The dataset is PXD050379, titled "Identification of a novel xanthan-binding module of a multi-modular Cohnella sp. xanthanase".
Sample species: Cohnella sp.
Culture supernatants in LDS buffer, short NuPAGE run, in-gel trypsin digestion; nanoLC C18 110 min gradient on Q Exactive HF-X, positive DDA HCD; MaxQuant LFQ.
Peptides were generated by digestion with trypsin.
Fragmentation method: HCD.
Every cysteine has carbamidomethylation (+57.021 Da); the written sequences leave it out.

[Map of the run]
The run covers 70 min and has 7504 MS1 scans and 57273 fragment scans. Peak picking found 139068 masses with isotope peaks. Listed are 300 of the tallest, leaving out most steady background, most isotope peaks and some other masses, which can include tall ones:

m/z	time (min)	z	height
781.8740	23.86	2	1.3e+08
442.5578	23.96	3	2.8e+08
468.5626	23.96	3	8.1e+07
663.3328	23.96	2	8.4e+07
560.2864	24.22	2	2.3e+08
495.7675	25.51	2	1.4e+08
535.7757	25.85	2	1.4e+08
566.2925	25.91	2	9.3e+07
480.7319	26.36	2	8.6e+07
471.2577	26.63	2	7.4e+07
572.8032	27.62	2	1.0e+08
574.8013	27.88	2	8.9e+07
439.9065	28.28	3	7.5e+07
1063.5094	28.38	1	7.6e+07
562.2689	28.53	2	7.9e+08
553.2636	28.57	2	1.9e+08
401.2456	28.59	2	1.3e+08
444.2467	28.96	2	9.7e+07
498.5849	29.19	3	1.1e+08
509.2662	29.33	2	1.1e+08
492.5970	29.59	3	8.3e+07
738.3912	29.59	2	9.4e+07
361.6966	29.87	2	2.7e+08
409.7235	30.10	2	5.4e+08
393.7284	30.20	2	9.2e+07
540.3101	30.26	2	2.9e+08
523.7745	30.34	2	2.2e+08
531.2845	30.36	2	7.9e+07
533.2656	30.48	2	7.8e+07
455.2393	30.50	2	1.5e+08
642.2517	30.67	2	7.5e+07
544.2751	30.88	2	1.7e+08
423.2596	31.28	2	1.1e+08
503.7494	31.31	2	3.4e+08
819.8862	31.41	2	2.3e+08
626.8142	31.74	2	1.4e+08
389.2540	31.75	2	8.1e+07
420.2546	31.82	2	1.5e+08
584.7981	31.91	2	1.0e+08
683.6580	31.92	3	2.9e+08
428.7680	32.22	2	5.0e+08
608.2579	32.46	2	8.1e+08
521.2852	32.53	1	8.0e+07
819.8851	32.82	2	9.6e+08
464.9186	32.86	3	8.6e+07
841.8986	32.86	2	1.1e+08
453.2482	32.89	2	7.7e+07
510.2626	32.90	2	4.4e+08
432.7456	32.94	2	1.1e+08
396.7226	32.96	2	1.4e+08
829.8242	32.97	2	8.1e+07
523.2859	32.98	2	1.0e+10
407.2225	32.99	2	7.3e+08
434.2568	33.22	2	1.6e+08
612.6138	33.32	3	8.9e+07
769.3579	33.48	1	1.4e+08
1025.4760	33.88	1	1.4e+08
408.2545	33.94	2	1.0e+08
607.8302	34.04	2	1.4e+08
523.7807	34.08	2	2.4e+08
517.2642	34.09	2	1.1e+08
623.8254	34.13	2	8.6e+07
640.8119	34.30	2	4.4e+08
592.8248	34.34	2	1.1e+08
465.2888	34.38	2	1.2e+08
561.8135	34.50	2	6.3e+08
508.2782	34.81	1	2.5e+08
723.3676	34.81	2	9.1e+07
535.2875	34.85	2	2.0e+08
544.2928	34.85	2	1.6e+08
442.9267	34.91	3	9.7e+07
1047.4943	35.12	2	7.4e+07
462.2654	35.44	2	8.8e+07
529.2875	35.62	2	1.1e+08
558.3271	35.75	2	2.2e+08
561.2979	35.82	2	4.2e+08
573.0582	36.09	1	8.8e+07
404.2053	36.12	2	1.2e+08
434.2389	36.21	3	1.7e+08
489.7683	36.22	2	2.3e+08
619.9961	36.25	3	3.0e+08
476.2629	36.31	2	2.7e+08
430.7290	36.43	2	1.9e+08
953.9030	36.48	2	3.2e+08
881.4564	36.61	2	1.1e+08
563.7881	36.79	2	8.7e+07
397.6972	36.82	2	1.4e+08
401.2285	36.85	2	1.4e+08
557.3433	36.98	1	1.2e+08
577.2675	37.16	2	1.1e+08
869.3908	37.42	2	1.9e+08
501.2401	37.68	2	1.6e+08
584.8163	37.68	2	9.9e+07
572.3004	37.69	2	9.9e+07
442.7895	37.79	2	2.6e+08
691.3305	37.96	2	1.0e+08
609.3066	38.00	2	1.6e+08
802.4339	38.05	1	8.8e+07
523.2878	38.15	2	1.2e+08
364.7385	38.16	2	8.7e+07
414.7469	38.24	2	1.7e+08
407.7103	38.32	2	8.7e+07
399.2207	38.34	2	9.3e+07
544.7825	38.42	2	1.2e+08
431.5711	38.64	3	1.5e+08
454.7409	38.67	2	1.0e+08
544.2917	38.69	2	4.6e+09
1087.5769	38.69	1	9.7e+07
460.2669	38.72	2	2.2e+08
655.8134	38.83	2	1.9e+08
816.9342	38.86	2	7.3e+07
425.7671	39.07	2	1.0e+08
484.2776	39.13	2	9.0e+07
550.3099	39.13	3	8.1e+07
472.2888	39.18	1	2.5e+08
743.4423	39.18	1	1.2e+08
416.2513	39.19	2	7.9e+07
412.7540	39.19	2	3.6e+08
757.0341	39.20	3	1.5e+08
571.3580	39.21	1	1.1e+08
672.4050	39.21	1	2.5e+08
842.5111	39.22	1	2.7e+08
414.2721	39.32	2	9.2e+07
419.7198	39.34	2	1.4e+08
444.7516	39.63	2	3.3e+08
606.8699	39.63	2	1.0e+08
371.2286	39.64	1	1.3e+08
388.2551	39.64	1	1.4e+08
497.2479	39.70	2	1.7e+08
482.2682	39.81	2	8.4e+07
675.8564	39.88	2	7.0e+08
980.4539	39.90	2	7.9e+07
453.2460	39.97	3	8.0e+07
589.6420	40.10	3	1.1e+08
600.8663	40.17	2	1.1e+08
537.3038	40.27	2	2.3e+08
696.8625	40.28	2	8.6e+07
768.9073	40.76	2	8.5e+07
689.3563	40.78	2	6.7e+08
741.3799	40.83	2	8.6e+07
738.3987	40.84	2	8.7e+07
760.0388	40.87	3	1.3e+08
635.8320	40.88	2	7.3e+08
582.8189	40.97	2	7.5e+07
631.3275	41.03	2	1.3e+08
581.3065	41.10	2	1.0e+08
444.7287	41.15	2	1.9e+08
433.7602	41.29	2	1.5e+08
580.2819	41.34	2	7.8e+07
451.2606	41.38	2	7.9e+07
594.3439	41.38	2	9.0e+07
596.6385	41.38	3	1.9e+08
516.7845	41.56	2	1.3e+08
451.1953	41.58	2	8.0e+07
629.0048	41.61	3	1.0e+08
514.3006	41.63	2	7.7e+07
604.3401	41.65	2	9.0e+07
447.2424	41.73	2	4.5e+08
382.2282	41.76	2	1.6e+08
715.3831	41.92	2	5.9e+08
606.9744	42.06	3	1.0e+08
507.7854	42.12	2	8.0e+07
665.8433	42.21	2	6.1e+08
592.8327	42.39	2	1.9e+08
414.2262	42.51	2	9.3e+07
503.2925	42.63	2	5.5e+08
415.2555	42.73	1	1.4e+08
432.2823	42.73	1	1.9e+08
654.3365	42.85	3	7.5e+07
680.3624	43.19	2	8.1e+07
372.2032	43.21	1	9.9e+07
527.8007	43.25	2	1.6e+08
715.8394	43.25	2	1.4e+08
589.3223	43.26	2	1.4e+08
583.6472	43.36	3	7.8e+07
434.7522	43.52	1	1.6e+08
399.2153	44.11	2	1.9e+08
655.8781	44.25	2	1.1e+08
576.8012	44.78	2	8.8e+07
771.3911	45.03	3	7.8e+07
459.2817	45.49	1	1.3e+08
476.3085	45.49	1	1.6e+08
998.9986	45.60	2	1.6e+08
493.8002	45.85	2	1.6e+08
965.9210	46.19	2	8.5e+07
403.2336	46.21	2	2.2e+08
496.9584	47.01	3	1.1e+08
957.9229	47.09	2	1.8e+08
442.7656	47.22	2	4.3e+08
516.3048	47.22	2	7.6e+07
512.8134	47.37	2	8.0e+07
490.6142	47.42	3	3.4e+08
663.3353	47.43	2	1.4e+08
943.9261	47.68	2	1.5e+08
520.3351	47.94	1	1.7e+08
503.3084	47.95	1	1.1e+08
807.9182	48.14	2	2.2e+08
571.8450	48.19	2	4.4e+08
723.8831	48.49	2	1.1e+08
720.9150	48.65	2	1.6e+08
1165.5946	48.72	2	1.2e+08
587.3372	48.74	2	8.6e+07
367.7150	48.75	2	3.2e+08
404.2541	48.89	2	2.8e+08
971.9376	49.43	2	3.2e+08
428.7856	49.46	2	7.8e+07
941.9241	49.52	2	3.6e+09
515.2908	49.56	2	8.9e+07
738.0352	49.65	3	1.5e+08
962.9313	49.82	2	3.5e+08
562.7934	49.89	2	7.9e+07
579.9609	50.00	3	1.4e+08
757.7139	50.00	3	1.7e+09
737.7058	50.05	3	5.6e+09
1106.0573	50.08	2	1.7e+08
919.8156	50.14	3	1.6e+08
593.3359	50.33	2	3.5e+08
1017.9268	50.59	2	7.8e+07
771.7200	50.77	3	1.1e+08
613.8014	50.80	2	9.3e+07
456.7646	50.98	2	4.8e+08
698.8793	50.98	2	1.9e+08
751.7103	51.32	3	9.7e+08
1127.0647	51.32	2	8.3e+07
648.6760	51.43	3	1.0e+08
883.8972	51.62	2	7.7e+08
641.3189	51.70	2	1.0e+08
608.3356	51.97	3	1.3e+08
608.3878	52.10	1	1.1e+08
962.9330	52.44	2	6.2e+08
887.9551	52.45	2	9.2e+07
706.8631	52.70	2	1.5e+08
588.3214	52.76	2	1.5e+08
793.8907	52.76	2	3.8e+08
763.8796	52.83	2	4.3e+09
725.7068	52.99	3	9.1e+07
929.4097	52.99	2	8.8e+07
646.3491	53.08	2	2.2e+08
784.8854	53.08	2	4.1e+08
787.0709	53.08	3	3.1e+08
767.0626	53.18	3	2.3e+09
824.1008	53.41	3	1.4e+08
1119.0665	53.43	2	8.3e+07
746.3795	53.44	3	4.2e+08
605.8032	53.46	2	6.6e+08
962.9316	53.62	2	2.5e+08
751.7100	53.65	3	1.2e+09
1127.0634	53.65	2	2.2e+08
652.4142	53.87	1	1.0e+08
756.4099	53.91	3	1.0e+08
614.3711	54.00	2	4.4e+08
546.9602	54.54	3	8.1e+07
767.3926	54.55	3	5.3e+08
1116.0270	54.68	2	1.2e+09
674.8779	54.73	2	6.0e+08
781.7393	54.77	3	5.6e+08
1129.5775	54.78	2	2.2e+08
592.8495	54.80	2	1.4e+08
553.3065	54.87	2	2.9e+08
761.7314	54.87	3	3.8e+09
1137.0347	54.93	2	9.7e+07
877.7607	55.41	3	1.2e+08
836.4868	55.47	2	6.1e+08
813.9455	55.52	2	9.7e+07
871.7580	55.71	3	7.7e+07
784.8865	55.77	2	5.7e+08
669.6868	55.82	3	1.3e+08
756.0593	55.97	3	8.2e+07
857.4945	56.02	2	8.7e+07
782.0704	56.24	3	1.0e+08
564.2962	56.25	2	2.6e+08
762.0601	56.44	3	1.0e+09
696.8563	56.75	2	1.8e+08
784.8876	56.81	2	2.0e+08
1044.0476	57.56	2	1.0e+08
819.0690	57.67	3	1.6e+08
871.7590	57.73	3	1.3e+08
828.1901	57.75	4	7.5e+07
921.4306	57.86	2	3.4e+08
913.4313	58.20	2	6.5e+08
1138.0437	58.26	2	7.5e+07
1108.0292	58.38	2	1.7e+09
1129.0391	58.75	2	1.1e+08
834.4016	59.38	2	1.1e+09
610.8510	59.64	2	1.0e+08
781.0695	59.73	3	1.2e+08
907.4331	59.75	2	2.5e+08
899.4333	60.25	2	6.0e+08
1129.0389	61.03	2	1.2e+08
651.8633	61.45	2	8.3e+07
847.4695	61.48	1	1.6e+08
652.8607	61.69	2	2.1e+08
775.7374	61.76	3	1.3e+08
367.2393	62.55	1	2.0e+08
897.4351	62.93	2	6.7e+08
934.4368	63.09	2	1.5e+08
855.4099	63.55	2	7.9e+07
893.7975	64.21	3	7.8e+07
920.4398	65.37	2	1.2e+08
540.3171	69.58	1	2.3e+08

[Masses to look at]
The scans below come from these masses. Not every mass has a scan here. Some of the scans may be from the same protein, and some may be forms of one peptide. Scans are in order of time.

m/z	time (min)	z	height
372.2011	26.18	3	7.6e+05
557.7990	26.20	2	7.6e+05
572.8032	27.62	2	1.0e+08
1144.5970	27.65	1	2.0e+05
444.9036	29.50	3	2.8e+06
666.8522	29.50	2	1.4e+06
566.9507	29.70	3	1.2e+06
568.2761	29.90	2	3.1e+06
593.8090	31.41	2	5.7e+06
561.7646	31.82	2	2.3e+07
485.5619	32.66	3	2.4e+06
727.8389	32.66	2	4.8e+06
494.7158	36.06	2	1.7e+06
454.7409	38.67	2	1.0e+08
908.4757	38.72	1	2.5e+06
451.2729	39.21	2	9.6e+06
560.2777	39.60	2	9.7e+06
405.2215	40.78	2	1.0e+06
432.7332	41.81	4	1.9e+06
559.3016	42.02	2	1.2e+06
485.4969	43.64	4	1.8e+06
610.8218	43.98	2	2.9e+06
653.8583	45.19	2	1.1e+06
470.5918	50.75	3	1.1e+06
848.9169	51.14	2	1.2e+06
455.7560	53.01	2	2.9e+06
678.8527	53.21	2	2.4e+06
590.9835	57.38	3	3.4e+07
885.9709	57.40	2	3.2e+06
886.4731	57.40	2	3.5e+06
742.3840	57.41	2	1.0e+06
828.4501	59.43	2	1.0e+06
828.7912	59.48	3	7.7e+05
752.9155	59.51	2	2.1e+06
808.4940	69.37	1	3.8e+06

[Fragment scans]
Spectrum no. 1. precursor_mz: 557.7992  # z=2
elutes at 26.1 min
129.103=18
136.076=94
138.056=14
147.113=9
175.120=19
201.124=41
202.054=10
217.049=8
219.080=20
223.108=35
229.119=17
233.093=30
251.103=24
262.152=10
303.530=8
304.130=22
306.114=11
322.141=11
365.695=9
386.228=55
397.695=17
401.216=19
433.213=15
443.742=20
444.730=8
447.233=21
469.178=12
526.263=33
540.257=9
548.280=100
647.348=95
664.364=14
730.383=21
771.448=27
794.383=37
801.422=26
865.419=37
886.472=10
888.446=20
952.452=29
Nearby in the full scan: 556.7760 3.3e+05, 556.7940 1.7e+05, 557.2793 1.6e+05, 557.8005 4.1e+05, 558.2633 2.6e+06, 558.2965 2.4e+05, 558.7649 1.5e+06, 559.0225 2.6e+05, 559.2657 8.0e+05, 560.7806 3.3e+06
Interpreted peaks:
* 175.120 = y1 +R
* 771.448 = y7
* 386.228 = y7++
* 886.472 = y8 +D
* 443.742 = y8++
* 229.119 = b2 +DI
* 201.124 = a2
Putative peptide: DIDPNGKVTR (90%)
From: S-layer homology domain-containing protein (KB449_16070, A0ABT6TI58, Cohnella hashimotonis)
Another precursor seems to contribute: YSAM[Oxidation]VTNASR, charge 2, m/z 558.26; its peaks: b2 251.103, y2 262.152, b3 322.141, y4 447.233, b4 469.178, y5 548.280, y6 647.348, y7 794.383, y8 865.419, y9 952.452

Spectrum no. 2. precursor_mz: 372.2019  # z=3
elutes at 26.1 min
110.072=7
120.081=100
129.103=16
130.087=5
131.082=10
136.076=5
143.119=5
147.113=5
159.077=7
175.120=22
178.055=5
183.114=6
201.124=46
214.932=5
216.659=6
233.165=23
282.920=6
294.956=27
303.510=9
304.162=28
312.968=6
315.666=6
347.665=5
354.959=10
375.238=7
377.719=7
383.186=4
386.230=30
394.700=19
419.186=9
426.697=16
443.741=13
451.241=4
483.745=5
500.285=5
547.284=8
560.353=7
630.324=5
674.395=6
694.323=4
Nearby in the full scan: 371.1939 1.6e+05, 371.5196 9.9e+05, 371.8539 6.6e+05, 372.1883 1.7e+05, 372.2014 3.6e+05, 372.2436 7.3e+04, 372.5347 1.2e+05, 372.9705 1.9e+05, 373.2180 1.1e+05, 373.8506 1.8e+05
Same neutral mass as scan 1, in a different charge state and at about the same time. The peaks in common include scan 1's y1, y7++ and y8++.
Interpreted peaks:
* 175.120 = y1 +R
* 375.238 = y3 +VT
* 560.353 = y5 +GK
* 674.395 = y6 +N
* 386.230 = y7++ +P
* 443.741 = y8++ +D
* 500.285 = y9++ +I
* 377.719 = y7-NH3++
* 201.124 = a2
Putative peptide: DIDPNGKVTR (99%)
From: S-layer homology domain-containing protein (KB449_16070, A0ABT6TI58, Cohnella hashimotonis)

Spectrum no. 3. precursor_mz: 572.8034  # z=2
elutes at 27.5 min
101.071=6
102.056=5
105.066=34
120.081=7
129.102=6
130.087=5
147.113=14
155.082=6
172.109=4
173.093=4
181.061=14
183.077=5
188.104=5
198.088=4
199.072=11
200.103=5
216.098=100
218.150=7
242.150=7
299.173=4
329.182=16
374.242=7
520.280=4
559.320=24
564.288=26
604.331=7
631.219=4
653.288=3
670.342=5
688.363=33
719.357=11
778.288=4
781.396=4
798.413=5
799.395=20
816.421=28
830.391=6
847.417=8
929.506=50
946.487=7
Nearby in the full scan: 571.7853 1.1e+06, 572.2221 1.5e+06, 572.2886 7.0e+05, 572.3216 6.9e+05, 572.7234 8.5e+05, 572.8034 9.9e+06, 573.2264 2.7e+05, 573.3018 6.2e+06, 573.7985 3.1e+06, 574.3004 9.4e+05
Interpreted peaks:
* 147.113 = y1 +K
* 374.242 = y3 +NI
* 559.320 = y5 +GQ
* 688.363 = y6 +E
* 816.421 = y7 +Q
* 929.506 = y8 +L
* 216.098 = b2 +SQ
* 329.182 = b3 +L
* 129.102 = y1-H2O
* 130.087 = y1-NH3
* 798.413 = y7-H2O
* 799.395 = y7-NH3
* 520.280 = y9-H2O++
* 198.088 = b2-H2O
* 199.072 = b2-NH3
* 188.104 = a2
* 564.288 = p-NH3++
* 242.150 = QL internal
* 101.071 = immonium Q
* 102.056 = immonium E
Putative peptide: SQLQEGQNIK (99%)
From: Sn-glycerol-3-phosphate ABC transporter ATP-binding protein UgpC (ugpC, A0ABT6TPR2, Cohnella hashimotonis)

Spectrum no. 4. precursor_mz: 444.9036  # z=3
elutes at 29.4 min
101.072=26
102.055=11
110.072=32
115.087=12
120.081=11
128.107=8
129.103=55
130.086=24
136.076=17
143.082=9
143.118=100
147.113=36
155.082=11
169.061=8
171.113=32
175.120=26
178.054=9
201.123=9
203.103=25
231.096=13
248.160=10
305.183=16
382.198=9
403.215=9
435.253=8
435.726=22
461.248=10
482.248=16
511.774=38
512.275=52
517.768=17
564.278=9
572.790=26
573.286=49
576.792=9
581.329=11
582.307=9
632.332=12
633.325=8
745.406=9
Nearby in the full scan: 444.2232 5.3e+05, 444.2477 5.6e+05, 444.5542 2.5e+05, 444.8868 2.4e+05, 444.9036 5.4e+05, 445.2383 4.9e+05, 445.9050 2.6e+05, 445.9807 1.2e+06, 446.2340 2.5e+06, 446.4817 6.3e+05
Interpreted peaks:
* 147.113 = y1 +K
* 248.160 = y2 +T
* 305.183 = y3 +G
* 581.329 = y5 +YL
* 403.215 = y7++ +SH
* 482.248 = y9++ +GT
* 517.768 = y10++ +A
* 171.113 = b2 +AV
* 129.103 = y1-H2O
* 130.086 = y1-NH3
* 201.123 = y4-NH3++
* 572.790 = y11-H2O++
* 573.286 = y11-NH3++
* 143.118 = a2
* 101.072 = immonium Q
* 110.072 = immonium H
* 136.076 = immonium Y
Putative peptide: AVQAGTSHYLGTK (99%)
From: Proline--tRNA ligase (proS, A0ABT6TK04, Cohnella hashimotonis)

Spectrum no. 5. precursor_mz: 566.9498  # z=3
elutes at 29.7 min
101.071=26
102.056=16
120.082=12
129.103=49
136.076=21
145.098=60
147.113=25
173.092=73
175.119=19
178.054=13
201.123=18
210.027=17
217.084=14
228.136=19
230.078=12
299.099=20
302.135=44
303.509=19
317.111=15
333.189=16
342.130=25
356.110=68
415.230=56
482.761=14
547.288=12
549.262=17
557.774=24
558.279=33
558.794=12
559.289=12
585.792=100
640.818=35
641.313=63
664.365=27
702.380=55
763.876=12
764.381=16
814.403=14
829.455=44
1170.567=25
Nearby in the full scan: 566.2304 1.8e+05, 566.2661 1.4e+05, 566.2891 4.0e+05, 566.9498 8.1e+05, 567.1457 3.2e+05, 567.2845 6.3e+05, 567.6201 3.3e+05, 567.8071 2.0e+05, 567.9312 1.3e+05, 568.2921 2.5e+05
Interpreted peaks: -
Putative peptide: no reliable match

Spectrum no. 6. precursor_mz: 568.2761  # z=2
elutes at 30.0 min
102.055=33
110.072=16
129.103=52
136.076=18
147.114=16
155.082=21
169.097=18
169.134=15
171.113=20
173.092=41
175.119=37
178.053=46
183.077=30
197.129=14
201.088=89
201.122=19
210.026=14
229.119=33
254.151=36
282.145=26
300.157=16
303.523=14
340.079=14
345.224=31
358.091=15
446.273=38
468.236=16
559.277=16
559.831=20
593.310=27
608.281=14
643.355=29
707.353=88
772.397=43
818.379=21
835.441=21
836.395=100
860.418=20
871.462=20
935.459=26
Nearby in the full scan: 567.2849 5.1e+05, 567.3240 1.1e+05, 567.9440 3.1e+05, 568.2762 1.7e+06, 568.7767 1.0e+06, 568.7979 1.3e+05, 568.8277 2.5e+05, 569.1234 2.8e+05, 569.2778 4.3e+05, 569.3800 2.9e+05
Interpreted peaks:
* 175.119 = y1 +R
* 345.224 = y3 +GL
* 446.273 = y4 +T
* 593.310 = y5 +M[Oxidation]
* 707.353 = y6 +N
* 836.395 = y7 +E
* 935.459 = y8 +V
* 468.236 = y8++
* 201.088 = b2 +EA
* 300.157 = b3 +V
* 643.355 = y6-CH4SO
* 772.397 = y7-CH4SO
* 818.379 = y7-H2O
* 871.462 = y8-CH4SO
* 183.077 = b2-H2O
* 282.145 = b3-H2O
* 102.055 = a1
* 173.092 = a2
* 171.113 = AV internal
* 201.122 = VE-CO internal
* 229.119 = VE internal
Putative peptide: EAVENM[Oxidation]TGLR (99%)
From: Alkaline shock protein 23 (KB449_15870, A0ABT6THZ8, Cohnella hashimotonis)

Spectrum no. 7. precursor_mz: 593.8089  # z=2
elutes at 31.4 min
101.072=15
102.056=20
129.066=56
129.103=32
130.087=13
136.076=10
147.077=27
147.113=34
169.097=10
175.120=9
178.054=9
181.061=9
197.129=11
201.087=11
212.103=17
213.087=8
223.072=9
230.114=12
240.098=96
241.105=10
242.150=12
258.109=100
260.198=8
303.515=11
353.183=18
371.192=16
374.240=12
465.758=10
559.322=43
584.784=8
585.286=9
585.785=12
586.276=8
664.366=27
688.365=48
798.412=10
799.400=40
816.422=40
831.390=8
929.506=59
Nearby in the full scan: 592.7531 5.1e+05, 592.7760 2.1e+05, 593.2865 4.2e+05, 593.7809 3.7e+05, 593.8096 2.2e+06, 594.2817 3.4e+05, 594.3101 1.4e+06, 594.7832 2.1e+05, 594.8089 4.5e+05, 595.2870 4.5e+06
Compared with scan 3, this peptide measures about 42.01 Da heavier. Shared peaks include scan 3's y1, y3, y5, y6, y7 and y8. Shifted by that mass: that scan's b2 to 258.109, b3 to 371.192.
Interpreted peaks:
* 147.113 = y1 +K
* 260.198 = y2 +I
* 374.240 = y3 +N
* 559.322 = y5 +GQ
* 688.365 = y6 +E
* 816.422 = y7 +Q
* 929.506 = y8 +L
* 258.109 = b2 +[Acetyl]-SQ
* 371.192 = b3 +L
* 129.103 = y1-H2O
* 130.087 = y1-NH3
* 798.412 = y7-H2O
* 799.400 = y7-NH3
* 240.098 = b2-H2O
* 353.183 = b3-H2O
* 102.056 = a1
* 230.114 = a2
* 242.150 = QL internal
* 101.072 = immonium Q
Putative peptide: [Acetyl]-SQLQEGQNIK (85%)
From: Sn-glycerol-3-phosphate ABC transporter ATP-binding protein UgpC (ugpC, A0ABT6TPR2, Cohnella hashimotonis)

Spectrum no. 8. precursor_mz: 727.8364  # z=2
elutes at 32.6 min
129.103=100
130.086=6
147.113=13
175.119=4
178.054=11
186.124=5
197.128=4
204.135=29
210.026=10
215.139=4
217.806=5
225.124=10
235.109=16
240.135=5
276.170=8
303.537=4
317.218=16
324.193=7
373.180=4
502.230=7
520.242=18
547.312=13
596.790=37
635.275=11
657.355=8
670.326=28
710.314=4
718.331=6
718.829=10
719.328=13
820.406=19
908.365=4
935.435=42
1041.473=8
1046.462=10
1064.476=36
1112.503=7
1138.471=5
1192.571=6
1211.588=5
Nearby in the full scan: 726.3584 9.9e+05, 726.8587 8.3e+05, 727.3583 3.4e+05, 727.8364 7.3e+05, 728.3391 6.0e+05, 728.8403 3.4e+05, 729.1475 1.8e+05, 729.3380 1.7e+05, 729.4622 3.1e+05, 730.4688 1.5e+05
Interpreted peaks:
* 147.113 = y1 +K
* 204.135 = y2 +G
* 317.218 = y3 +I
* 547.312 = y5 +SE[Methyl]
* 820.406 = y8 +GTD
* 935.435 = y9 +D
* 1064.476 = y10 +E
* 1192.571 = y11 +K
* 596.790 = y11++
* 670.326 = y12++ +F
* 520.242 = b4
* 635.275 = b5 +D
* 908.365 = b8 +GTD
* 129.103 = y1-H2O
* 130.086 = y1-NH3
* 186.124 = y2-H2O
* 1046.462 = y10-H2O
* 502.230 = b4-H2O
* 235.109 = a2
* 718.829 = p-H2O++
* 719.328 = p-NH3++
* 276.170 = FK internal
Putative peptide: DFKEDGTDSE[Methyl]IGK (90%)
From: Sugar phosphate isomerase/epimerase (DFP98_13626, A0A3D9I6V3, Cohnella phaseoli)

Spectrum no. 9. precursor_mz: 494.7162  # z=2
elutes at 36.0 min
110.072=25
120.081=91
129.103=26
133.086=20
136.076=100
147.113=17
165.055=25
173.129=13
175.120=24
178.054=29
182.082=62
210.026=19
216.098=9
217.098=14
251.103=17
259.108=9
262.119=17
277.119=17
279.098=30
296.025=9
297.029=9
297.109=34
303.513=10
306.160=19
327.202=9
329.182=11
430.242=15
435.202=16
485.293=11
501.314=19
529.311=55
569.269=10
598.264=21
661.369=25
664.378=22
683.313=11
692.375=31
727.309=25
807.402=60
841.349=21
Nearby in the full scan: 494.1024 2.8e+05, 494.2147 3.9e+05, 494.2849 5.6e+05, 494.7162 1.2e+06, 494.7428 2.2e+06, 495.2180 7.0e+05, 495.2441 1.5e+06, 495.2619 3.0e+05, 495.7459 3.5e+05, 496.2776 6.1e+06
Interpreted peaks:
* 175.120 = y1 +R
* 306.160 = y2 +M
* 435.202 = y3 +E
* 598.264 = y4 +Y
* 727.309 = y5 +E
* 841.349 = y6 +N
* 262.119 = b2 +FN
* 120.081 = immonium F
* 136.076 = immonium Y
Putative peptide: FNEYEMR (99%)
From: Proline--tRNA ligase (proS, A0ABT6TK04, Cohnella hashimotonis)

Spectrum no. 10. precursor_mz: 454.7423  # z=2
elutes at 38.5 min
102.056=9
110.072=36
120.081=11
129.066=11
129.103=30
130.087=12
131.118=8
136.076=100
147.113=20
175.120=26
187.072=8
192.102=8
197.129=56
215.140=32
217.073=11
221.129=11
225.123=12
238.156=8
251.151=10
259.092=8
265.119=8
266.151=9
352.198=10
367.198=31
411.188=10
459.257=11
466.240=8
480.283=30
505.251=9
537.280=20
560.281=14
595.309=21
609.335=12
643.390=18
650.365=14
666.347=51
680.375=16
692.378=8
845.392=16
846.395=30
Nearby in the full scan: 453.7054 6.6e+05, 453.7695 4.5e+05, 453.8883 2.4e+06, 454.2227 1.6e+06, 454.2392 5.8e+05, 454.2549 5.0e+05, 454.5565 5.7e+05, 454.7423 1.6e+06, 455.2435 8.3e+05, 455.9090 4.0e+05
Interpreted peaks:
* 147.113 = y1 +K
* 367.198 = y3 +GY
* 480.283 = y4 +I
* 666.347 = y6 +GE
* 129.103 = y1-H2O
* 130.087 = y1-NH3
* 225.123 = b2-H2O
* 411.188 = b4-H2O
* 102.056 = a1
* 215.140 = a2
* 187.072 = GE internal
* 136.076 = immonium Y
Putative peptide: EIGEIGYK (99%)
From: Sugar phosphate isomerase/epimerase (DFP98_13626, A0A3D9I6V3, Cohnella phaseoli)

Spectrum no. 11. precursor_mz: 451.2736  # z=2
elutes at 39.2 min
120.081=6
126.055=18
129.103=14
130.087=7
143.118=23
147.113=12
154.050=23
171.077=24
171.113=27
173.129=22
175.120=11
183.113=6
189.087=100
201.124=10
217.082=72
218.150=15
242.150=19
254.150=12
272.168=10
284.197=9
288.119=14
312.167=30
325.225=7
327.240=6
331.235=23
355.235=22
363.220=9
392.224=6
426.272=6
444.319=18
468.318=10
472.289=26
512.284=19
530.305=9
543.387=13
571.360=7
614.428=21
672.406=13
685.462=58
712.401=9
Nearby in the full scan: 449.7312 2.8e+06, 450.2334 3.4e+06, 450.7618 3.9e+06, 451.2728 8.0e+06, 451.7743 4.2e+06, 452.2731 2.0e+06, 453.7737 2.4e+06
Interpreted peaks:
* 147.113 = y1 +K
* 218.150 = y2 +A
* 331.235 = y3 +L
* 444.319 = y4 +I
* 543.387 = y5 +V
* 614.428 = y6 +A
* 685.462 = y7 +A
* 217.082 = b2 +SE
* 288.119 = b3 +A
* 129.103 = y1-H2O
* 130.087 = y1-NH3
* 201.124 = y2-NH3
* 189.087 = a2
* 143.118 = AV-CO internal
* 171.113 = AV internal
* 242.150 = AAV internal
* 284.197 = AVI internal
* 355.235 = AAVI internal
Putative peptide: SEAAVILAK (99%)
From: S-layer homology domain-containing protein (KB449_16070, A0ABT6TI58, Cohnella hashimotonis)

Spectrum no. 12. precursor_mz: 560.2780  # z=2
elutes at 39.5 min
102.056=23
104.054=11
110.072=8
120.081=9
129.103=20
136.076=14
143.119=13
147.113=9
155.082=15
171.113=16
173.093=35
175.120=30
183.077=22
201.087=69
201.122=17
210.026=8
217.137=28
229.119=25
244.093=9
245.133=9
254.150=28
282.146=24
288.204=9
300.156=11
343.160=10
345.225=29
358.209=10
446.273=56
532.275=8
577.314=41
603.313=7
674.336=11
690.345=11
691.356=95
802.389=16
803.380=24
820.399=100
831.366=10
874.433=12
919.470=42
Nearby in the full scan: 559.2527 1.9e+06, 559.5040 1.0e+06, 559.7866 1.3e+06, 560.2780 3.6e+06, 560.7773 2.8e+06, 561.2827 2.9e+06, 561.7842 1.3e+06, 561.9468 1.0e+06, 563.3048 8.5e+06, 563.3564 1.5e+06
Relative to scan 6, this peptide measures about 16.00 Da lighter. The peaks in common include scan 6's b2, b3, y1, y3 and y4. Moved by the same mass: scan 6's y5 to 577.314, y6 to 691.356, y7 to 820.399, y8 to 919.470.
Interpreted peaks:
* 175.120 = y1 +R
* 288.204 = y2 +L
* 345.225 = y3 +G
* 446.273 = y4 +T
* 577.314 = y5 +M
* 691.356 = y6 +N
* 820.399 = y7 +E
* 919.470 = y8 +V
* 201.087 = b2 +EA
* 300.156 = b3 +V
* 674.336 = y6-NH3
* 802.389 = y7-H2O
* 803.380 = y7-NH3
* 183.077 = b2-H2O
* 282.146 = b3-H2O
* 102.056 = a1
* 173.093 = a2
* 143.119 = AV-CO internal
* 171.113 = AV internal
* 201.122 = VE-CO internal
* 229.119 = VE internal
* 244.093 = EN internal
* 343.160 = VEN internal
* 104.054 = immonium M
Putative peptide: EAVENMTGLR (99%)
From: Alkaline shock protein 23 (KB449_15870, A0ABT6THZ8, Cohnella hashimotonis)

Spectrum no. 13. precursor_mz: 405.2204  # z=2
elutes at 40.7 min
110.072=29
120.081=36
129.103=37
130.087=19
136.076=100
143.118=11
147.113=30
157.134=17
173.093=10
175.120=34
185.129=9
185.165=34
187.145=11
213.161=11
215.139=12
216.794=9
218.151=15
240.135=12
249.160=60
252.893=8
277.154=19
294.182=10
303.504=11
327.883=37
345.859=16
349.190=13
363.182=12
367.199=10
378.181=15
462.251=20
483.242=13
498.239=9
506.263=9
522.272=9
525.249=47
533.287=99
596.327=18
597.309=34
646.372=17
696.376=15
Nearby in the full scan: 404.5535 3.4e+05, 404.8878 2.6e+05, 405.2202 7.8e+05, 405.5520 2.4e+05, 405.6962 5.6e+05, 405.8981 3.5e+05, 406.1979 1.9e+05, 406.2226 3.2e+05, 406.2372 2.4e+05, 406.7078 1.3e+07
Interpreted peaks:
* 175.120 = y1 +R
* 363.182 = y3 +MG
* 462.251 = y4 +V
* 533.287 = y5 +A
* 646.372 = y6 +L
* 277.154 = b2 +YL
* 249.160 = a2
* 136.076 = immonium Y
Putative peptide: YLAVMGR (99%)
From: ABC transporter permease (KB449_16185, A0ABT6TIX8, Cohnella hashimotonis)

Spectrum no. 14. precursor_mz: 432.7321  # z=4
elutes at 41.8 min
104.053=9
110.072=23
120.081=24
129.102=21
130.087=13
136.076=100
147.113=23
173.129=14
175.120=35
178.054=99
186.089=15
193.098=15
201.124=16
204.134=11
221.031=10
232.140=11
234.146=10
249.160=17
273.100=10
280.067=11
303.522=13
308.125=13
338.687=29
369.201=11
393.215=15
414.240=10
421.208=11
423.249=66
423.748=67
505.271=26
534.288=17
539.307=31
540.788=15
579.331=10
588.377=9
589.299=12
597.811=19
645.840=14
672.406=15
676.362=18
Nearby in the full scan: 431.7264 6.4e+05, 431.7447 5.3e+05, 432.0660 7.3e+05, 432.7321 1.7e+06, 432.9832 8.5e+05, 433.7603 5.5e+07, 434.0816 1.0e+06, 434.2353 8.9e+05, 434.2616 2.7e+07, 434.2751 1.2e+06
Interpreted peaks:
* 175.120 = y1 +R
* 232.140 = y2 +G
* 369.201 = y3 +H
* 539.307 = y5 +GI
* 676.362 = y6 +H
* 338.687 = y6++
* 505.271 = y9++ +YGL
* 540.788 = y10++ +A
* 597.811 = y11++ +N
* 201.124 = b2 +IS
* 421.208 = b4 +GY
* 534.288 = b5 +I
* 589.299 = y11-NH3++
* 645.840 = y12-NH3++
* 173.129 = a2
* 393.215 = a4
* 186.089 = NA internal
* 308.125 = SGY internal
* 110.072 = immonium H
* 136.076 = immonium Y
Putative peptide: ISGYINAYGLHGIHGR (99%)
From: 2-oxoglutarate ferredoxin oxidoreductase subunit beta (DFP98_103334, A0A3D9KJB5, Cohnella phaseoli)

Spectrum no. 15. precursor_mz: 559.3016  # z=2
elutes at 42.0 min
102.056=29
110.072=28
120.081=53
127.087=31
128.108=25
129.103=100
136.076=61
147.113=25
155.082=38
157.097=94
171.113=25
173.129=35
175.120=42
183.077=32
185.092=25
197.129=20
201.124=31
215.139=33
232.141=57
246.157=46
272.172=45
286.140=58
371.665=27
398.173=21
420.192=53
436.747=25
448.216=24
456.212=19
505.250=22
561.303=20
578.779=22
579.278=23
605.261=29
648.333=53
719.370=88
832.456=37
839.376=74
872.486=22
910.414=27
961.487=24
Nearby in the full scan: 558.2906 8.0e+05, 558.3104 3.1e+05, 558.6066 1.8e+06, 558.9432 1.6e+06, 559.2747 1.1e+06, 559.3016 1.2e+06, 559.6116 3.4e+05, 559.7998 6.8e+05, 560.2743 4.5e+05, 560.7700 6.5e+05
Interpreted peaks:
* 175.120 = y1 +R
* 246.157 = y2 +A
* 448.216 = y4 +SD
* 561.303 = y5 +I
* 648.333 = y6 +S
* 719.370 = y7 +A
* 832.456 = y8 +I
* 157.097 = b2 +GV
* 286.140 = b3 +E
* 129.103 = a2
* 102.056 = immonium E
Putative peptide: GVEIASISDAR (90%)
From: ABC transporter permease (KB449_16185, A0ABT6TIX8, Cohnella hashimotonis)

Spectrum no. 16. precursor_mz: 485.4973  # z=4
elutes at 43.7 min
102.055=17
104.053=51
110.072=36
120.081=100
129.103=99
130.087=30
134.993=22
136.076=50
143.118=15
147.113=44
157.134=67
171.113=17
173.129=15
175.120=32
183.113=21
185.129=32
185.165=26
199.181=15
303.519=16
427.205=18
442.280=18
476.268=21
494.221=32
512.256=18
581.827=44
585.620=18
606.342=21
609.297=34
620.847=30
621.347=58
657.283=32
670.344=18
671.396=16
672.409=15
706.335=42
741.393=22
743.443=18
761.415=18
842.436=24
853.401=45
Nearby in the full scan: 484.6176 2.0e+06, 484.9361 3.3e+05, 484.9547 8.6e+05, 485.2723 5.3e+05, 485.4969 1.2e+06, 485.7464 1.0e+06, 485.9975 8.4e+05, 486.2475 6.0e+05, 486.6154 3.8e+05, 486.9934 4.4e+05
Interpreted peaks:
* 147.113 = y1 +K
* 512.256 = y4 +MYA
* 706.335 = y6 +GH
* 853.401 = y7 +F
* 427.205 = y7++
* 585.620 = y15+++
* 609.297 = y16+++ +A
* 185.129 = b2 +LA
* 129.103 = y1-H2O
* 130.087 = y1-NH3
* 157.134 = a2
* 143.118 = AV-CO internal
* 171.113 = AV internal
* 102.055 = immonium E
* 104.053 = immonium M
* 110.072 = immonium H
* 120.081 = immonium F
* 136.076 = immonium Y
Putative peptide: LAVRPTSETMFGHMYAK (90%)
From: Proline--tRNA ligase (proS, A0ABT6TK04, Cohnella hashimotonis)

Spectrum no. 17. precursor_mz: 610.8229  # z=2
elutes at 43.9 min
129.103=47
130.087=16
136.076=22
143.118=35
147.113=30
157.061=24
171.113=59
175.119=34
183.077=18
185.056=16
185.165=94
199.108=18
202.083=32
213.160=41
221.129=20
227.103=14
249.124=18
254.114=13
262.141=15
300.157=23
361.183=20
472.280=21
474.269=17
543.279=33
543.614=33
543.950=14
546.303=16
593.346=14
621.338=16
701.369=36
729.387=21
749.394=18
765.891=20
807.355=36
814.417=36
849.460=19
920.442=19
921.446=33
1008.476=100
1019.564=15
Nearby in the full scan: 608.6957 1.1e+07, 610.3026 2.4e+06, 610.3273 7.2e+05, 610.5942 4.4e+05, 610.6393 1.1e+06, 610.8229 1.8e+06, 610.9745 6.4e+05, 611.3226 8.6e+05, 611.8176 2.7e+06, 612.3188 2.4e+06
Interpreted peaks:
* 175.119 = y1 +R
* 361.183 = y3 +AD
* 474.269 = y4 +I
* 621.338 = y5 +F
* 749.394 = y6 +Q
* 921.446 = y8 +GD
* 1008.476 = y9 +S
* 213.160 = b2 +VL
* 185.165 = a2
* 300.157 = IAD internal
Putative peptide: VLSGDQFIADR (99%)
From: adenosylhomocysteine nucleosidase (DFP98_103111, A0A3D9KIC8, Cohnella phaseoli)

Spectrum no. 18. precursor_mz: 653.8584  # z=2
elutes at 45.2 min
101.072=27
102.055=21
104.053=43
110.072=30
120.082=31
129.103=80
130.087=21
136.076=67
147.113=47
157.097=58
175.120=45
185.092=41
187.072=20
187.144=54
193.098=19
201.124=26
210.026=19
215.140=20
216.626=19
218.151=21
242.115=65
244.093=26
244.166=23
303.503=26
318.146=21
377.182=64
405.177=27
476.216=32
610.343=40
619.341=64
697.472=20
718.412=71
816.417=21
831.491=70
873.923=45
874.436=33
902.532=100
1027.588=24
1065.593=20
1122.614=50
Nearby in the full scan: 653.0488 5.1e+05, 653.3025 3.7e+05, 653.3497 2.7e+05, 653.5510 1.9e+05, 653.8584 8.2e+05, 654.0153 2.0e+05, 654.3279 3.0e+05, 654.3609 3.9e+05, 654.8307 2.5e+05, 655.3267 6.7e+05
Interpreted peaks:
* 147.113 = y1 +K
* 218.151 = y2 +A
* 619.341 = y6
* 718.412 = y7 +V
* 831.491 = y8 +L
* 902.532 = y9 +A
* 1065.593 = y10 +Y
* 1122.614 = y11 +G
* 185.092 = b2 +[Delta:H(2)C(2)]-SA
* 242.115 = b3 +G
* 405.177 = b4 +Y
* 476.216 = b5 +A
* 129.103 = y1-H2O
* 130.087 = y1-NH3
* 201.124 = y2-NH3
* 157.097 = a2
* 377.182 = a4
* 136.076 = immonium Y
Putative peptide: [Delta:H(2)C(2)]-SAGYALVSSNLAK (80%)
From: ABC transporter permease (KB449_16185, A0ABT6TIX8, Cohnella hashimotonis), if the peptide is right

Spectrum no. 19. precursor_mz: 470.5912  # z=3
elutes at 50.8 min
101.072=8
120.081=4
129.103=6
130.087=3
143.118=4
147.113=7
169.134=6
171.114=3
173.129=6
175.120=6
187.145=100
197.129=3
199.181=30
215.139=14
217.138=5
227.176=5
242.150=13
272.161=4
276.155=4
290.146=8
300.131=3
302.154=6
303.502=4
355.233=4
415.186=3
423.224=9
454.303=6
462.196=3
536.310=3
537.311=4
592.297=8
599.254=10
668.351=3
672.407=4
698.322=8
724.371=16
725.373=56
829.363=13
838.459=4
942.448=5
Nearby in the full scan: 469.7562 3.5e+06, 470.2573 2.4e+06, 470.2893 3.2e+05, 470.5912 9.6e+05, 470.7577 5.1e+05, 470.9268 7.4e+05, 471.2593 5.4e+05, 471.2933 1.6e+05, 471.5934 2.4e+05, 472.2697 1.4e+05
Interpreted peaks:
* 175.120 = y1 +R
* 290.146 = y2 +D
* 462.196 = y4 +GD
* 599.254 = y5 +H
* 300.131 = y5++
* 698.322 = y6 +V
* 829.363 = y7 +M
* 415.186 = y7++
* 942.448 = y8 +I
* 592.297 = y11++ +GAL
* 227.176 = b2 +LI
* 355.233 = b4 +GA
* 199.181 = a2
* 242.150 = IGA internal
Putative peptide: LIGALIMVHGDDR (99%)
From: Proline--tRNA ligase (proS, A0ABT6TK04, Cohnella hashimotonis)
Another precursor seems to contribute: TLGMIFEK, charge 2, m/z 469.76; its peaks: y1 147.113, b2 215.139, b3 272.161, y2 276.155, y3 423.224, y4 536.310, y6 724.371

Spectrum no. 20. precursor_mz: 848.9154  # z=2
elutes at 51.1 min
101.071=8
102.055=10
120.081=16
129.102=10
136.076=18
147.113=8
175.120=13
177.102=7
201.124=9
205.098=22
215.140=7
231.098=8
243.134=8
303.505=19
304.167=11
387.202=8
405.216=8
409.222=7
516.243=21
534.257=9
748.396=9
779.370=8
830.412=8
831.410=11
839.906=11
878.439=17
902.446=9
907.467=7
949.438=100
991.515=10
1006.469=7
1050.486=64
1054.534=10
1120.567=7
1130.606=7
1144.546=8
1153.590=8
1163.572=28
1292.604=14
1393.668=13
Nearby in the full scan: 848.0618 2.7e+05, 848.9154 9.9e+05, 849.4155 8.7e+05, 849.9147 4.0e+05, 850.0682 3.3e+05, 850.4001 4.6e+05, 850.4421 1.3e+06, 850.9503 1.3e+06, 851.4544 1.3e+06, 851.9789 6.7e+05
Interpreted peaks:
* 175.120 = y1 +R
* 409.222 = y3 +FS
* 949.438 = y8
* 1050.486 = y9 +T
* 1163.572 = y10 +I
* 1292.604 = y11 +E
* 1393.668 = y12 +T
* 205.098 = b2 +GF
* 304.167 = b3 +V
* 405.216 = b4 +T
* 534.257 = b5 +E
* 748.396 = b7 +IT
* 387.202 = b4-H2O
* 516.243 = b5-H2O
* 177.102 = a2
* 839.906 = p-H2O++
* 201.124 = VT internal
* 215.140 = IT internal
* 231.098 = TE internal
* 243.134 = EI internal
* 101.071 = immonium Q
* 102.055 = immonium E
* 120.081 = immonium F
Putative peptide: GFVTEITPQAEDFSR (99%)
From: Proline--tRNA ligase (proS, A0ABT6TK04, Cohnella hashimotonis)

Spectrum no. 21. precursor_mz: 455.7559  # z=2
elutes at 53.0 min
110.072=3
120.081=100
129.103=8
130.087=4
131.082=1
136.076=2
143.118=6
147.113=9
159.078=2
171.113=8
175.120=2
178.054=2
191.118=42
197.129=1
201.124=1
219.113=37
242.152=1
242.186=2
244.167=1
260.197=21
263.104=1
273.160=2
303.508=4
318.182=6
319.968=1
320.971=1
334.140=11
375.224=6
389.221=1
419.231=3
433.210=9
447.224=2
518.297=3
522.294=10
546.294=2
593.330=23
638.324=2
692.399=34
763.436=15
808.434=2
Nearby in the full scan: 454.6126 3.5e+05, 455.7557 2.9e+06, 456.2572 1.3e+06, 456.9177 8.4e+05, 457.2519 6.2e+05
Interpreted peaks:
* 147.113 = y1 +K
* 260.197 = y2 +I
* 375.224 = y3 +D
* 522.294 = y4 +F
* 593.330 = y5 +A
* 692.399 = y6 +V
* 763.436 = y7 +A
* 219.113 = b2 +FA
* 318.182 = b3 +V
* 389.221 = b4 +A
* 129.103 = y1-H2O
* 130.087 = y1-NH3
* 242.186 = y2-H2O
* 191.118 = a2
* 143.118 = AV-CO internal
* 171.113 = AV internal
* 242.152 = AVA internal
* 263.104 = FD internal
* 334.140 = AFD internal
* 433.210 = VAFD internal
* 447.224 = AFDI internal
* 120.081 = immonium F
Putative peptide: FAVAFDIK (99%)
From: Proline--tRNA ligase (proS, A0ABT6TK04, Cohnella hashimotonis)

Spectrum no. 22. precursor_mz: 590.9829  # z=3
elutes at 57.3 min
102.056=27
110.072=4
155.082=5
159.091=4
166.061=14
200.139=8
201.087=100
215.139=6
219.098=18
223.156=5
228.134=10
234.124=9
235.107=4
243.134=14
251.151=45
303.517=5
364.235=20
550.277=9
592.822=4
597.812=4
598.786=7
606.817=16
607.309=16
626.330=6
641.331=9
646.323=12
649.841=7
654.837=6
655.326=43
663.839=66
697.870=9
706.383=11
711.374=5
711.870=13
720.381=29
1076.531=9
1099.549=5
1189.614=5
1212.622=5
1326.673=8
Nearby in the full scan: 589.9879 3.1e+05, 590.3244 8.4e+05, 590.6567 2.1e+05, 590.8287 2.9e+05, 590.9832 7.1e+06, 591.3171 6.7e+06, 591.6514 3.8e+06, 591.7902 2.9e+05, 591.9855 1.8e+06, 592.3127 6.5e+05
Interpreted peaks:
* 219.098 = y2 +EA
* 251.151 = b2 +IH
* 364.235 = b3 +I
* 626.330 = b5 +FD
* 1099.549 = b9
* 550.277 = b9++
* 1212.622 = b10 +L
* 606.817 = b10++
* 1326.673 = b11 +N
* 663.839 = b11++
* 720.381 = b12++ +I
* 201.087 = y2-H2O
* 597.812 = b10-H2O++
* 654.837 = b11-H2O++
* 655.326 = b11-NH3++
* 711.374 = b12-H2O++
* 711.870 = b12-NH3++
* 223.156 = a2
* 200.139 = LN-CO internal
* 215.139 = EL-CO internal
* 228.134 = LN internal
* 243.134 = EL internal
* 102.056 = immonium E
* 110.072 = immonium H
Putative peptide: IHIFDKDTELNILEA (99%)
From: Sn-glycerol-3-phosphate ABC transporter ATP-binding protein UgpC (ugpC, A0ABT6TPR2, Cohnella hashimotonis)

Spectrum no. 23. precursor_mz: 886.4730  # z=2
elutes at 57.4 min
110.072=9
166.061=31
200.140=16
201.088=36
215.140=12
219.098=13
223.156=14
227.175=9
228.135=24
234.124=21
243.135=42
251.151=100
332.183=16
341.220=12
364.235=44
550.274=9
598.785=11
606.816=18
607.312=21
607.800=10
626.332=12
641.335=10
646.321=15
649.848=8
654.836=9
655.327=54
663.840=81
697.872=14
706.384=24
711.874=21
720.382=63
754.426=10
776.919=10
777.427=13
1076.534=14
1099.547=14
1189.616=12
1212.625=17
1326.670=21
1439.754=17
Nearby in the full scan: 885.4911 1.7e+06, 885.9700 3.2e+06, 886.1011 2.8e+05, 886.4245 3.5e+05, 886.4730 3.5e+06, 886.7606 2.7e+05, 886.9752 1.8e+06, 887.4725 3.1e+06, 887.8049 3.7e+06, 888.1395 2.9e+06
Interpreted peaks:
* 219.098 = y2 +EA
* 332.183 = y3 +L
* 251.151 = b2 +IH
* 364.235 = b3 +I
* 626.332 = b5 +FD
* 754.426 = b6 +K
* 1099.547 = b9 +DTE
* 550.274 = b9++
* 1212.625 = b10 +L
* 606.816 = b10++
* 1326.670 = b11 +N
* 663.840 = b11++
* 1439.754 = b12 +I
* 720.382 = b12++
* 776.919 = b13++ +L
* 201.088 = y2-H2O
* 654.836 = b11-H2O++
* 655.327 = b11-NH3++
* 711.874 = b12-NH3++
* 223.156 = a2
* 200.140 = LN-CO internal
* 215.140 = EL-CO internal
* 227.175 = IL internal
* 228.135 = LN internal
* 243.135 = EL internal
* 341.220 = LNI internal
* 110.072 = immonium H
* 777.427 = b13++ M+1
Putative peptide: IHIFDKDTELNILEA isolated at M+1 (99%)
From: Sn-glycerol-3-phosphate ABC transporter ATP-binding protein UgpC (ugpC, A0ABT6TPR2, Cohnella hashimotonis)

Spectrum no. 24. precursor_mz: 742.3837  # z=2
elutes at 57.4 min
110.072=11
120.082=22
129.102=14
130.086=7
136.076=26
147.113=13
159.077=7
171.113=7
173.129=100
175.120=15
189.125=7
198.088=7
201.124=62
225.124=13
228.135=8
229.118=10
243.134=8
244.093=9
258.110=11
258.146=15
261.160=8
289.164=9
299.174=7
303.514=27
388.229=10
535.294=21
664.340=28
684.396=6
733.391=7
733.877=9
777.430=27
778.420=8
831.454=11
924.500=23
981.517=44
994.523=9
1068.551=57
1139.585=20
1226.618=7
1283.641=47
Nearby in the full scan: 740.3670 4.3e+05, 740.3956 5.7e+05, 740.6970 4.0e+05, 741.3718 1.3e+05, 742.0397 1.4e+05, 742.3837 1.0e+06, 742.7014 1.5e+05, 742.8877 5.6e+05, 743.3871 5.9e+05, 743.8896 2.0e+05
Interpreted peaks:
* 175.120 = y1 +R
* 289.164 = y2 +N
* 388.229 = y3 +V
* 535.294 = y4 +F
* 664.340 = y5 +E
* 777.430 = y6 +L
* 924.500 = y7 +F
* 981.517 = y8 +G
* 1068.551 = y9 +S
* 1139.585 = y10 +A
* 1226.618 = y11 +S
* 1283.641 = y12 +G
* 201.124 = b2 +SI
* 258.146 = b3 +G
* 173.129 = a2
* 733.877 = p-NH3++
* 159.077 = SA internal
* 171.113 = IG internal
* 225.124 = LE-H2O internal
* 243.134 = LE internal
* 261.160 = FL internal
* 120.082 = immonium F
Putative peptide: SIGSASGFLEFVNR (99%)
From: ABC transporter permease (KB449_16185, A0ABT6TIX8, Cohnella hashimotonis)

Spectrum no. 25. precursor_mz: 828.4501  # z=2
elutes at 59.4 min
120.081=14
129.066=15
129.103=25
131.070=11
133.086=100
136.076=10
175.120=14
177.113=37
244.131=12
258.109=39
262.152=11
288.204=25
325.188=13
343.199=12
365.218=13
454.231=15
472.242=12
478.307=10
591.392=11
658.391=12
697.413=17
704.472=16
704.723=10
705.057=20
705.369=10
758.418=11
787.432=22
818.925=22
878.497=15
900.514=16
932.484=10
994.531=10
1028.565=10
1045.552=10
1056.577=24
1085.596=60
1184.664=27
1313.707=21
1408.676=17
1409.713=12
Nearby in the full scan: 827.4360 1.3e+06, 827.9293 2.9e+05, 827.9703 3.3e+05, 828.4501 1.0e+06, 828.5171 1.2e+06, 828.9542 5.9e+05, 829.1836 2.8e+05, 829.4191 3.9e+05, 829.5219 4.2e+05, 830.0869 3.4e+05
Interpreted peaks:
* 175.120 = y1 +R
* 288.204 = y2 +L
* 658.391 = y6
* 787.432 = y7 +E
* 900.514 = y8 +L
* 1028.565 = y9 +Q
* 1085.596 = y10 +G
* 1184.664 = y11 +V
* 1313.707 = y12 +E
* 244.131 = b3 +GVS
* 343.199 = b4 +V
* 472.242 = b5 +E
* 325.188 = b4-H2O
* 454.231 = b5-H2O
* 129.103 = a2
Putative peptide: GVSVEVGQLEAAIDLR (90%)
From: Alkaline shock protein 23 (KB449_15870, A0ABT6THZ8, Cohnella hashimotonis)

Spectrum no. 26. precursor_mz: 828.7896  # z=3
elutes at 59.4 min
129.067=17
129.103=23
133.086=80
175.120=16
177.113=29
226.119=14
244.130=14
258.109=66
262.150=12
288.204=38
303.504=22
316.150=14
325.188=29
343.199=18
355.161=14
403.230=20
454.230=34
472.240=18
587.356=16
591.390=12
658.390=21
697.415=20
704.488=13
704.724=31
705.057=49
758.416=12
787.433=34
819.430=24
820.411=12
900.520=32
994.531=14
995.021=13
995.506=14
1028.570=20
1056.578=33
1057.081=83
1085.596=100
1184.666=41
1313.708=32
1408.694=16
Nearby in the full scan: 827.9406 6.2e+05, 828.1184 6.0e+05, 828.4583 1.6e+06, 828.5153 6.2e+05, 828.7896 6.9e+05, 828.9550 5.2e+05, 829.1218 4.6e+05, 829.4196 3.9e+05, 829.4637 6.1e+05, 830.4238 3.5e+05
Interpreted peaks:
* 175.120 = y1 +R
* 288.204 = y2 +L
* 403.230 = y3 +D
* 587.356 = y5 +AI
* 658.390 = y6 +A
* 787.433 = y7 +E
* 900.520 = y8 +L
* 1028.570 = y9 +Q
* 1085.596 = y10 +G
* 1184.666 = y11 +V
* 1313.708 = y12 +E
* 226.119 = GVS-H2O internal
* 244.130 = GVS internal
* 316.150 = SVE internal
* 343.199 = GVSV internal
Putative peptide: LSGKN[Deamidated]AQKGVSVEVGQLEAAIDLR isolated at M+1 (65%) or LSGKNAQ[Deamidated]KGVSVEVGQLEAAIDLR isolated at M+1 (15%) or LSGKNAQKGVSVEVGQLEAAIDLR isolated at M+2 (5%)
A deamidated peptide is hard to tell from a heavier isotope of the unmodified one.
From: Alkaline shock protein 23 (KB449_15870, A0ABT6THZ8, Cohnella hashimotonis)

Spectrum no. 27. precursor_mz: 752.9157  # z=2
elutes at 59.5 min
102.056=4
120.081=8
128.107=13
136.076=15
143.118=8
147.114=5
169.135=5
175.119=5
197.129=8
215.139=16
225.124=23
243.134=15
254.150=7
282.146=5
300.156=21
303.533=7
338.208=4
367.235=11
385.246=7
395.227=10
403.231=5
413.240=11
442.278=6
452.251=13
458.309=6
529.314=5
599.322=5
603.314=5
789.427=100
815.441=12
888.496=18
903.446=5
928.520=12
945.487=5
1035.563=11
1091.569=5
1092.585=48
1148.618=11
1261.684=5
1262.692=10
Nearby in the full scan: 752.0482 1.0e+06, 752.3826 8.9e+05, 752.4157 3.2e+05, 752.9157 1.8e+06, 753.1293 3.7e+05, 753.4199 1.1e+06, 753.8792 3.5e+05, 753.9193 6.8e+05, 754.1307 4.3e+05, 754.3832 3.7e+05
Interpreted peaks:
* 175.119 = y1 +R
* 442.278 = y4 +PLG
* 529.314 = y5 +S
* 789.427 = y7 +PY
* 888.496 = y8 +V
* 1035.563 = y9 +F
* 1092.585 = y10 +G
* 1262.692 = y12 +GI
* 243.134 = b2 +EL
* 300.156 = b3 +G
* 413.240 = b4 +I
* 225.124 = b2-H2O
* 282.146 = b3-H2O
* 395.227 = b4-H2O
* 452.251 = b5-H2O
* 599.322 = b6-H2O
* 102.056 = a1
* 215.139 = a2
* 385.246 = a4
* 169.135 = VP-CO internal
* 197.129 = VP internal
* 120.081 = immonium F
* 136.076 = immonium Y
Putative peptide: ELGIGFVPYSPLGR (99%)
From: Aldo/keto reductase (KB449_13035, A0ABT6THV4, Cohnella hashimotonis)

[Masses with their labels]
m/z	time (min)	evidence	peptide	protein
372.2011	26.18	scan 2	DIDPNGKVTR	S-layer homology domain-containing protein (A0ABT6TI58)
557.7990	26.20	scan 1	DIDPNGKVTR	S-layer homology domain-containing protein (A0ABT6TI58)
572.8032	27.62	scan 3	SQLQEGQNIK	ugpC
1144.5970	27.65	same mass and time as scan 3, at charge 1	SQLQEGQNIK	ugpC
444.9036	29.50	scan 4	AVQAGTSHYLGTK	proS
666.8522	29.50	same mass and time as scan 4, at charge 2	AVQAGTSHYLGTK	proS
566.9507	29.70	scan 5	no label	-
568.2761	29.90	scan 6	EAVENM[Oxidation]TGLR	Alkaline shock protein 23 (A0ABT6THZ8)
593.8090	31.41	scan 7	[Acetyl]-SQLQEGQNIK	ugpC
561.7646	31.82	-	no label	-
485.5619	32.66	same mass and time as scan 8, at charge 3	DFKEDGTDSE[Methyl]IGK	Sugar phosphate isomerase/epimerase (A0A3D9I6V3)
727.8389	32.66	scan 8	DFKEDGTDSE[Methyl]IGK	Sugar phosphate isomerase/epimerase (A0A3D9I6V3)
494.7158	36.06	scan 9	FNEYEMR	proS
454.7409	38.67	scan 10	EIGEIGYK	Sugar phosphate isomerase/epimerase (A0A3D9I6V3)
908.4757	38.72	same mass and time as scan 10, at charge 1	EIGEIGYK	Sugar phosphate isomerase/epimerase (A0A3D9I6V3)
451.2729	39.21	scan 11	SEAAVILAK	S-layer homology domain-containing protein (A0ABT6TI58)
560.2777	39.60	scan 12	EAVENMTGLR	Alkaline shock protein 23 (A0ABT6THZ8)
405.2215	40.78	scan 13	YLAVMGR	ABC transporter permease (A0ABT6TIX8)
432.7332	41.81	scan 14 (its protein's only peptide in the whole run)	ISGYINAYGLHGIHGR	2-oxoglutarate ferredoxin oxidoreductase subunit beta (A0A3D9KJB5) (rests on one peptide)
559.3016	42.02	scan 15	GVEIASISDAR	ABC transporter permease (A0ABT6TIX8)
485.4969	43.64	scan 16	LAVRPTSETMFGHMYAK	proS
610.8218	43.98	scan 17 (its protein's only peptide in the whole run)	VLSGDQFIADR	adenosylhomocysteine nucleosidase (A0A3D9KIC8) (rests on one peptide)
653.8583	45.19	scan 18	[Delta:H(2)C(2)]-SAGYALVSSNLAK (uncertain)	ABC transporter permease (A0ABT6TIX8), if the peptide is right
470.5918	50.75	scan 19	LIGALIMVHGDDR	proS
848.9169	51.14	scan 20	GFVTEITPQAEDFSR	proS
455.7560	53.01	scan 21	FAVAFDIK	proS
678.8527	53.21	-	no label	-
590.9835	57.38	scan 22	IHIFDKDTELNILEA	ugpC
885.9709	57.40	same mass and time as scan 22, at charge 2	IHIFDKDTELNILEA	ugpC
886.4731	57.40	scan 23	IHIFDKDTELNILEA isolated at M+1	ugpC
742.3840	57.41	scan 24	SIGSASGFLEFVNR	ABC transporter permease (A0ABT6TIX8)
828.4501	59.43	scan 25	GVSVEVGQLEAAIDLR	Alkaline shock protein 23 (A0ABT6THZ8)
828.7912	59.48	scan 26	LSGKN[Deamidated]AQKGVSVEVGQLEAAIDLR isolated at M+1 (uncertain)	Alkaline shock protein 23 (A0ABT6THZ8)
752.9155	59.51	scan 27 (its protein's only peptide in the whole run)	ELGIGFVPYSPLGR	Aldo/keto reductase (A0ABT6THV4) (rests on one peptide)
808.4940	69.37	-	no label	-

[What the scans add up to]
- Scans 1, 2 and 11: 2 peptides of S-layer homology domain-containing protein (KB449_16070, A0ABT6TI58, Cohnella hashimotonis). These scans cover residues 121-130 and 195-203 of its 309 residues.
- Scans 3, 7, 22 and 23: 2 peptides of Sn-glycerol-3-phosphate ABC transporter ATP-binding protein UgpC (ugpC, A0ABT6TPR2, Cohnella hashimotonis). These scans cover residues 342-351 and 359-373 of its 373 residues.
- Scans 4, 9, 16, 19, 20 and 21: 6 peptides of Proline--tRNA ligase (proS, A0ABT6TK04, Cohnella hashimotonis). These scans cover residues 6-20, 110-126, 227-247, 269-281 and 340-346 of its 482 residues.
- Scans 6, 12, 25 and 26: 3 peptides of Alkaline shock protein 23 (KB449_15870, A0ABT6THZ8, Cohnella hashimotonis). These scans cover residues 46-69 and 91-100 of its 130 residues.
- Scans 8 and 10: 2 peptides of Sugar phosphate isomerase/epimerase (DFP98_13626, A0A3D9I6V3, Cohnella phaseoli). These scans cover residues 27-34 and 194-206 of its 254 residues.
- Scans 13, 15 and 24: 3 peptides of ABC transporter permease (KB449_16185, A0ABT6TIX8, Cohnella hashimotonis). These scans cover residues 374-387, 700-706 and 799-809 of its 964 residues. Scan 18 may belong here too.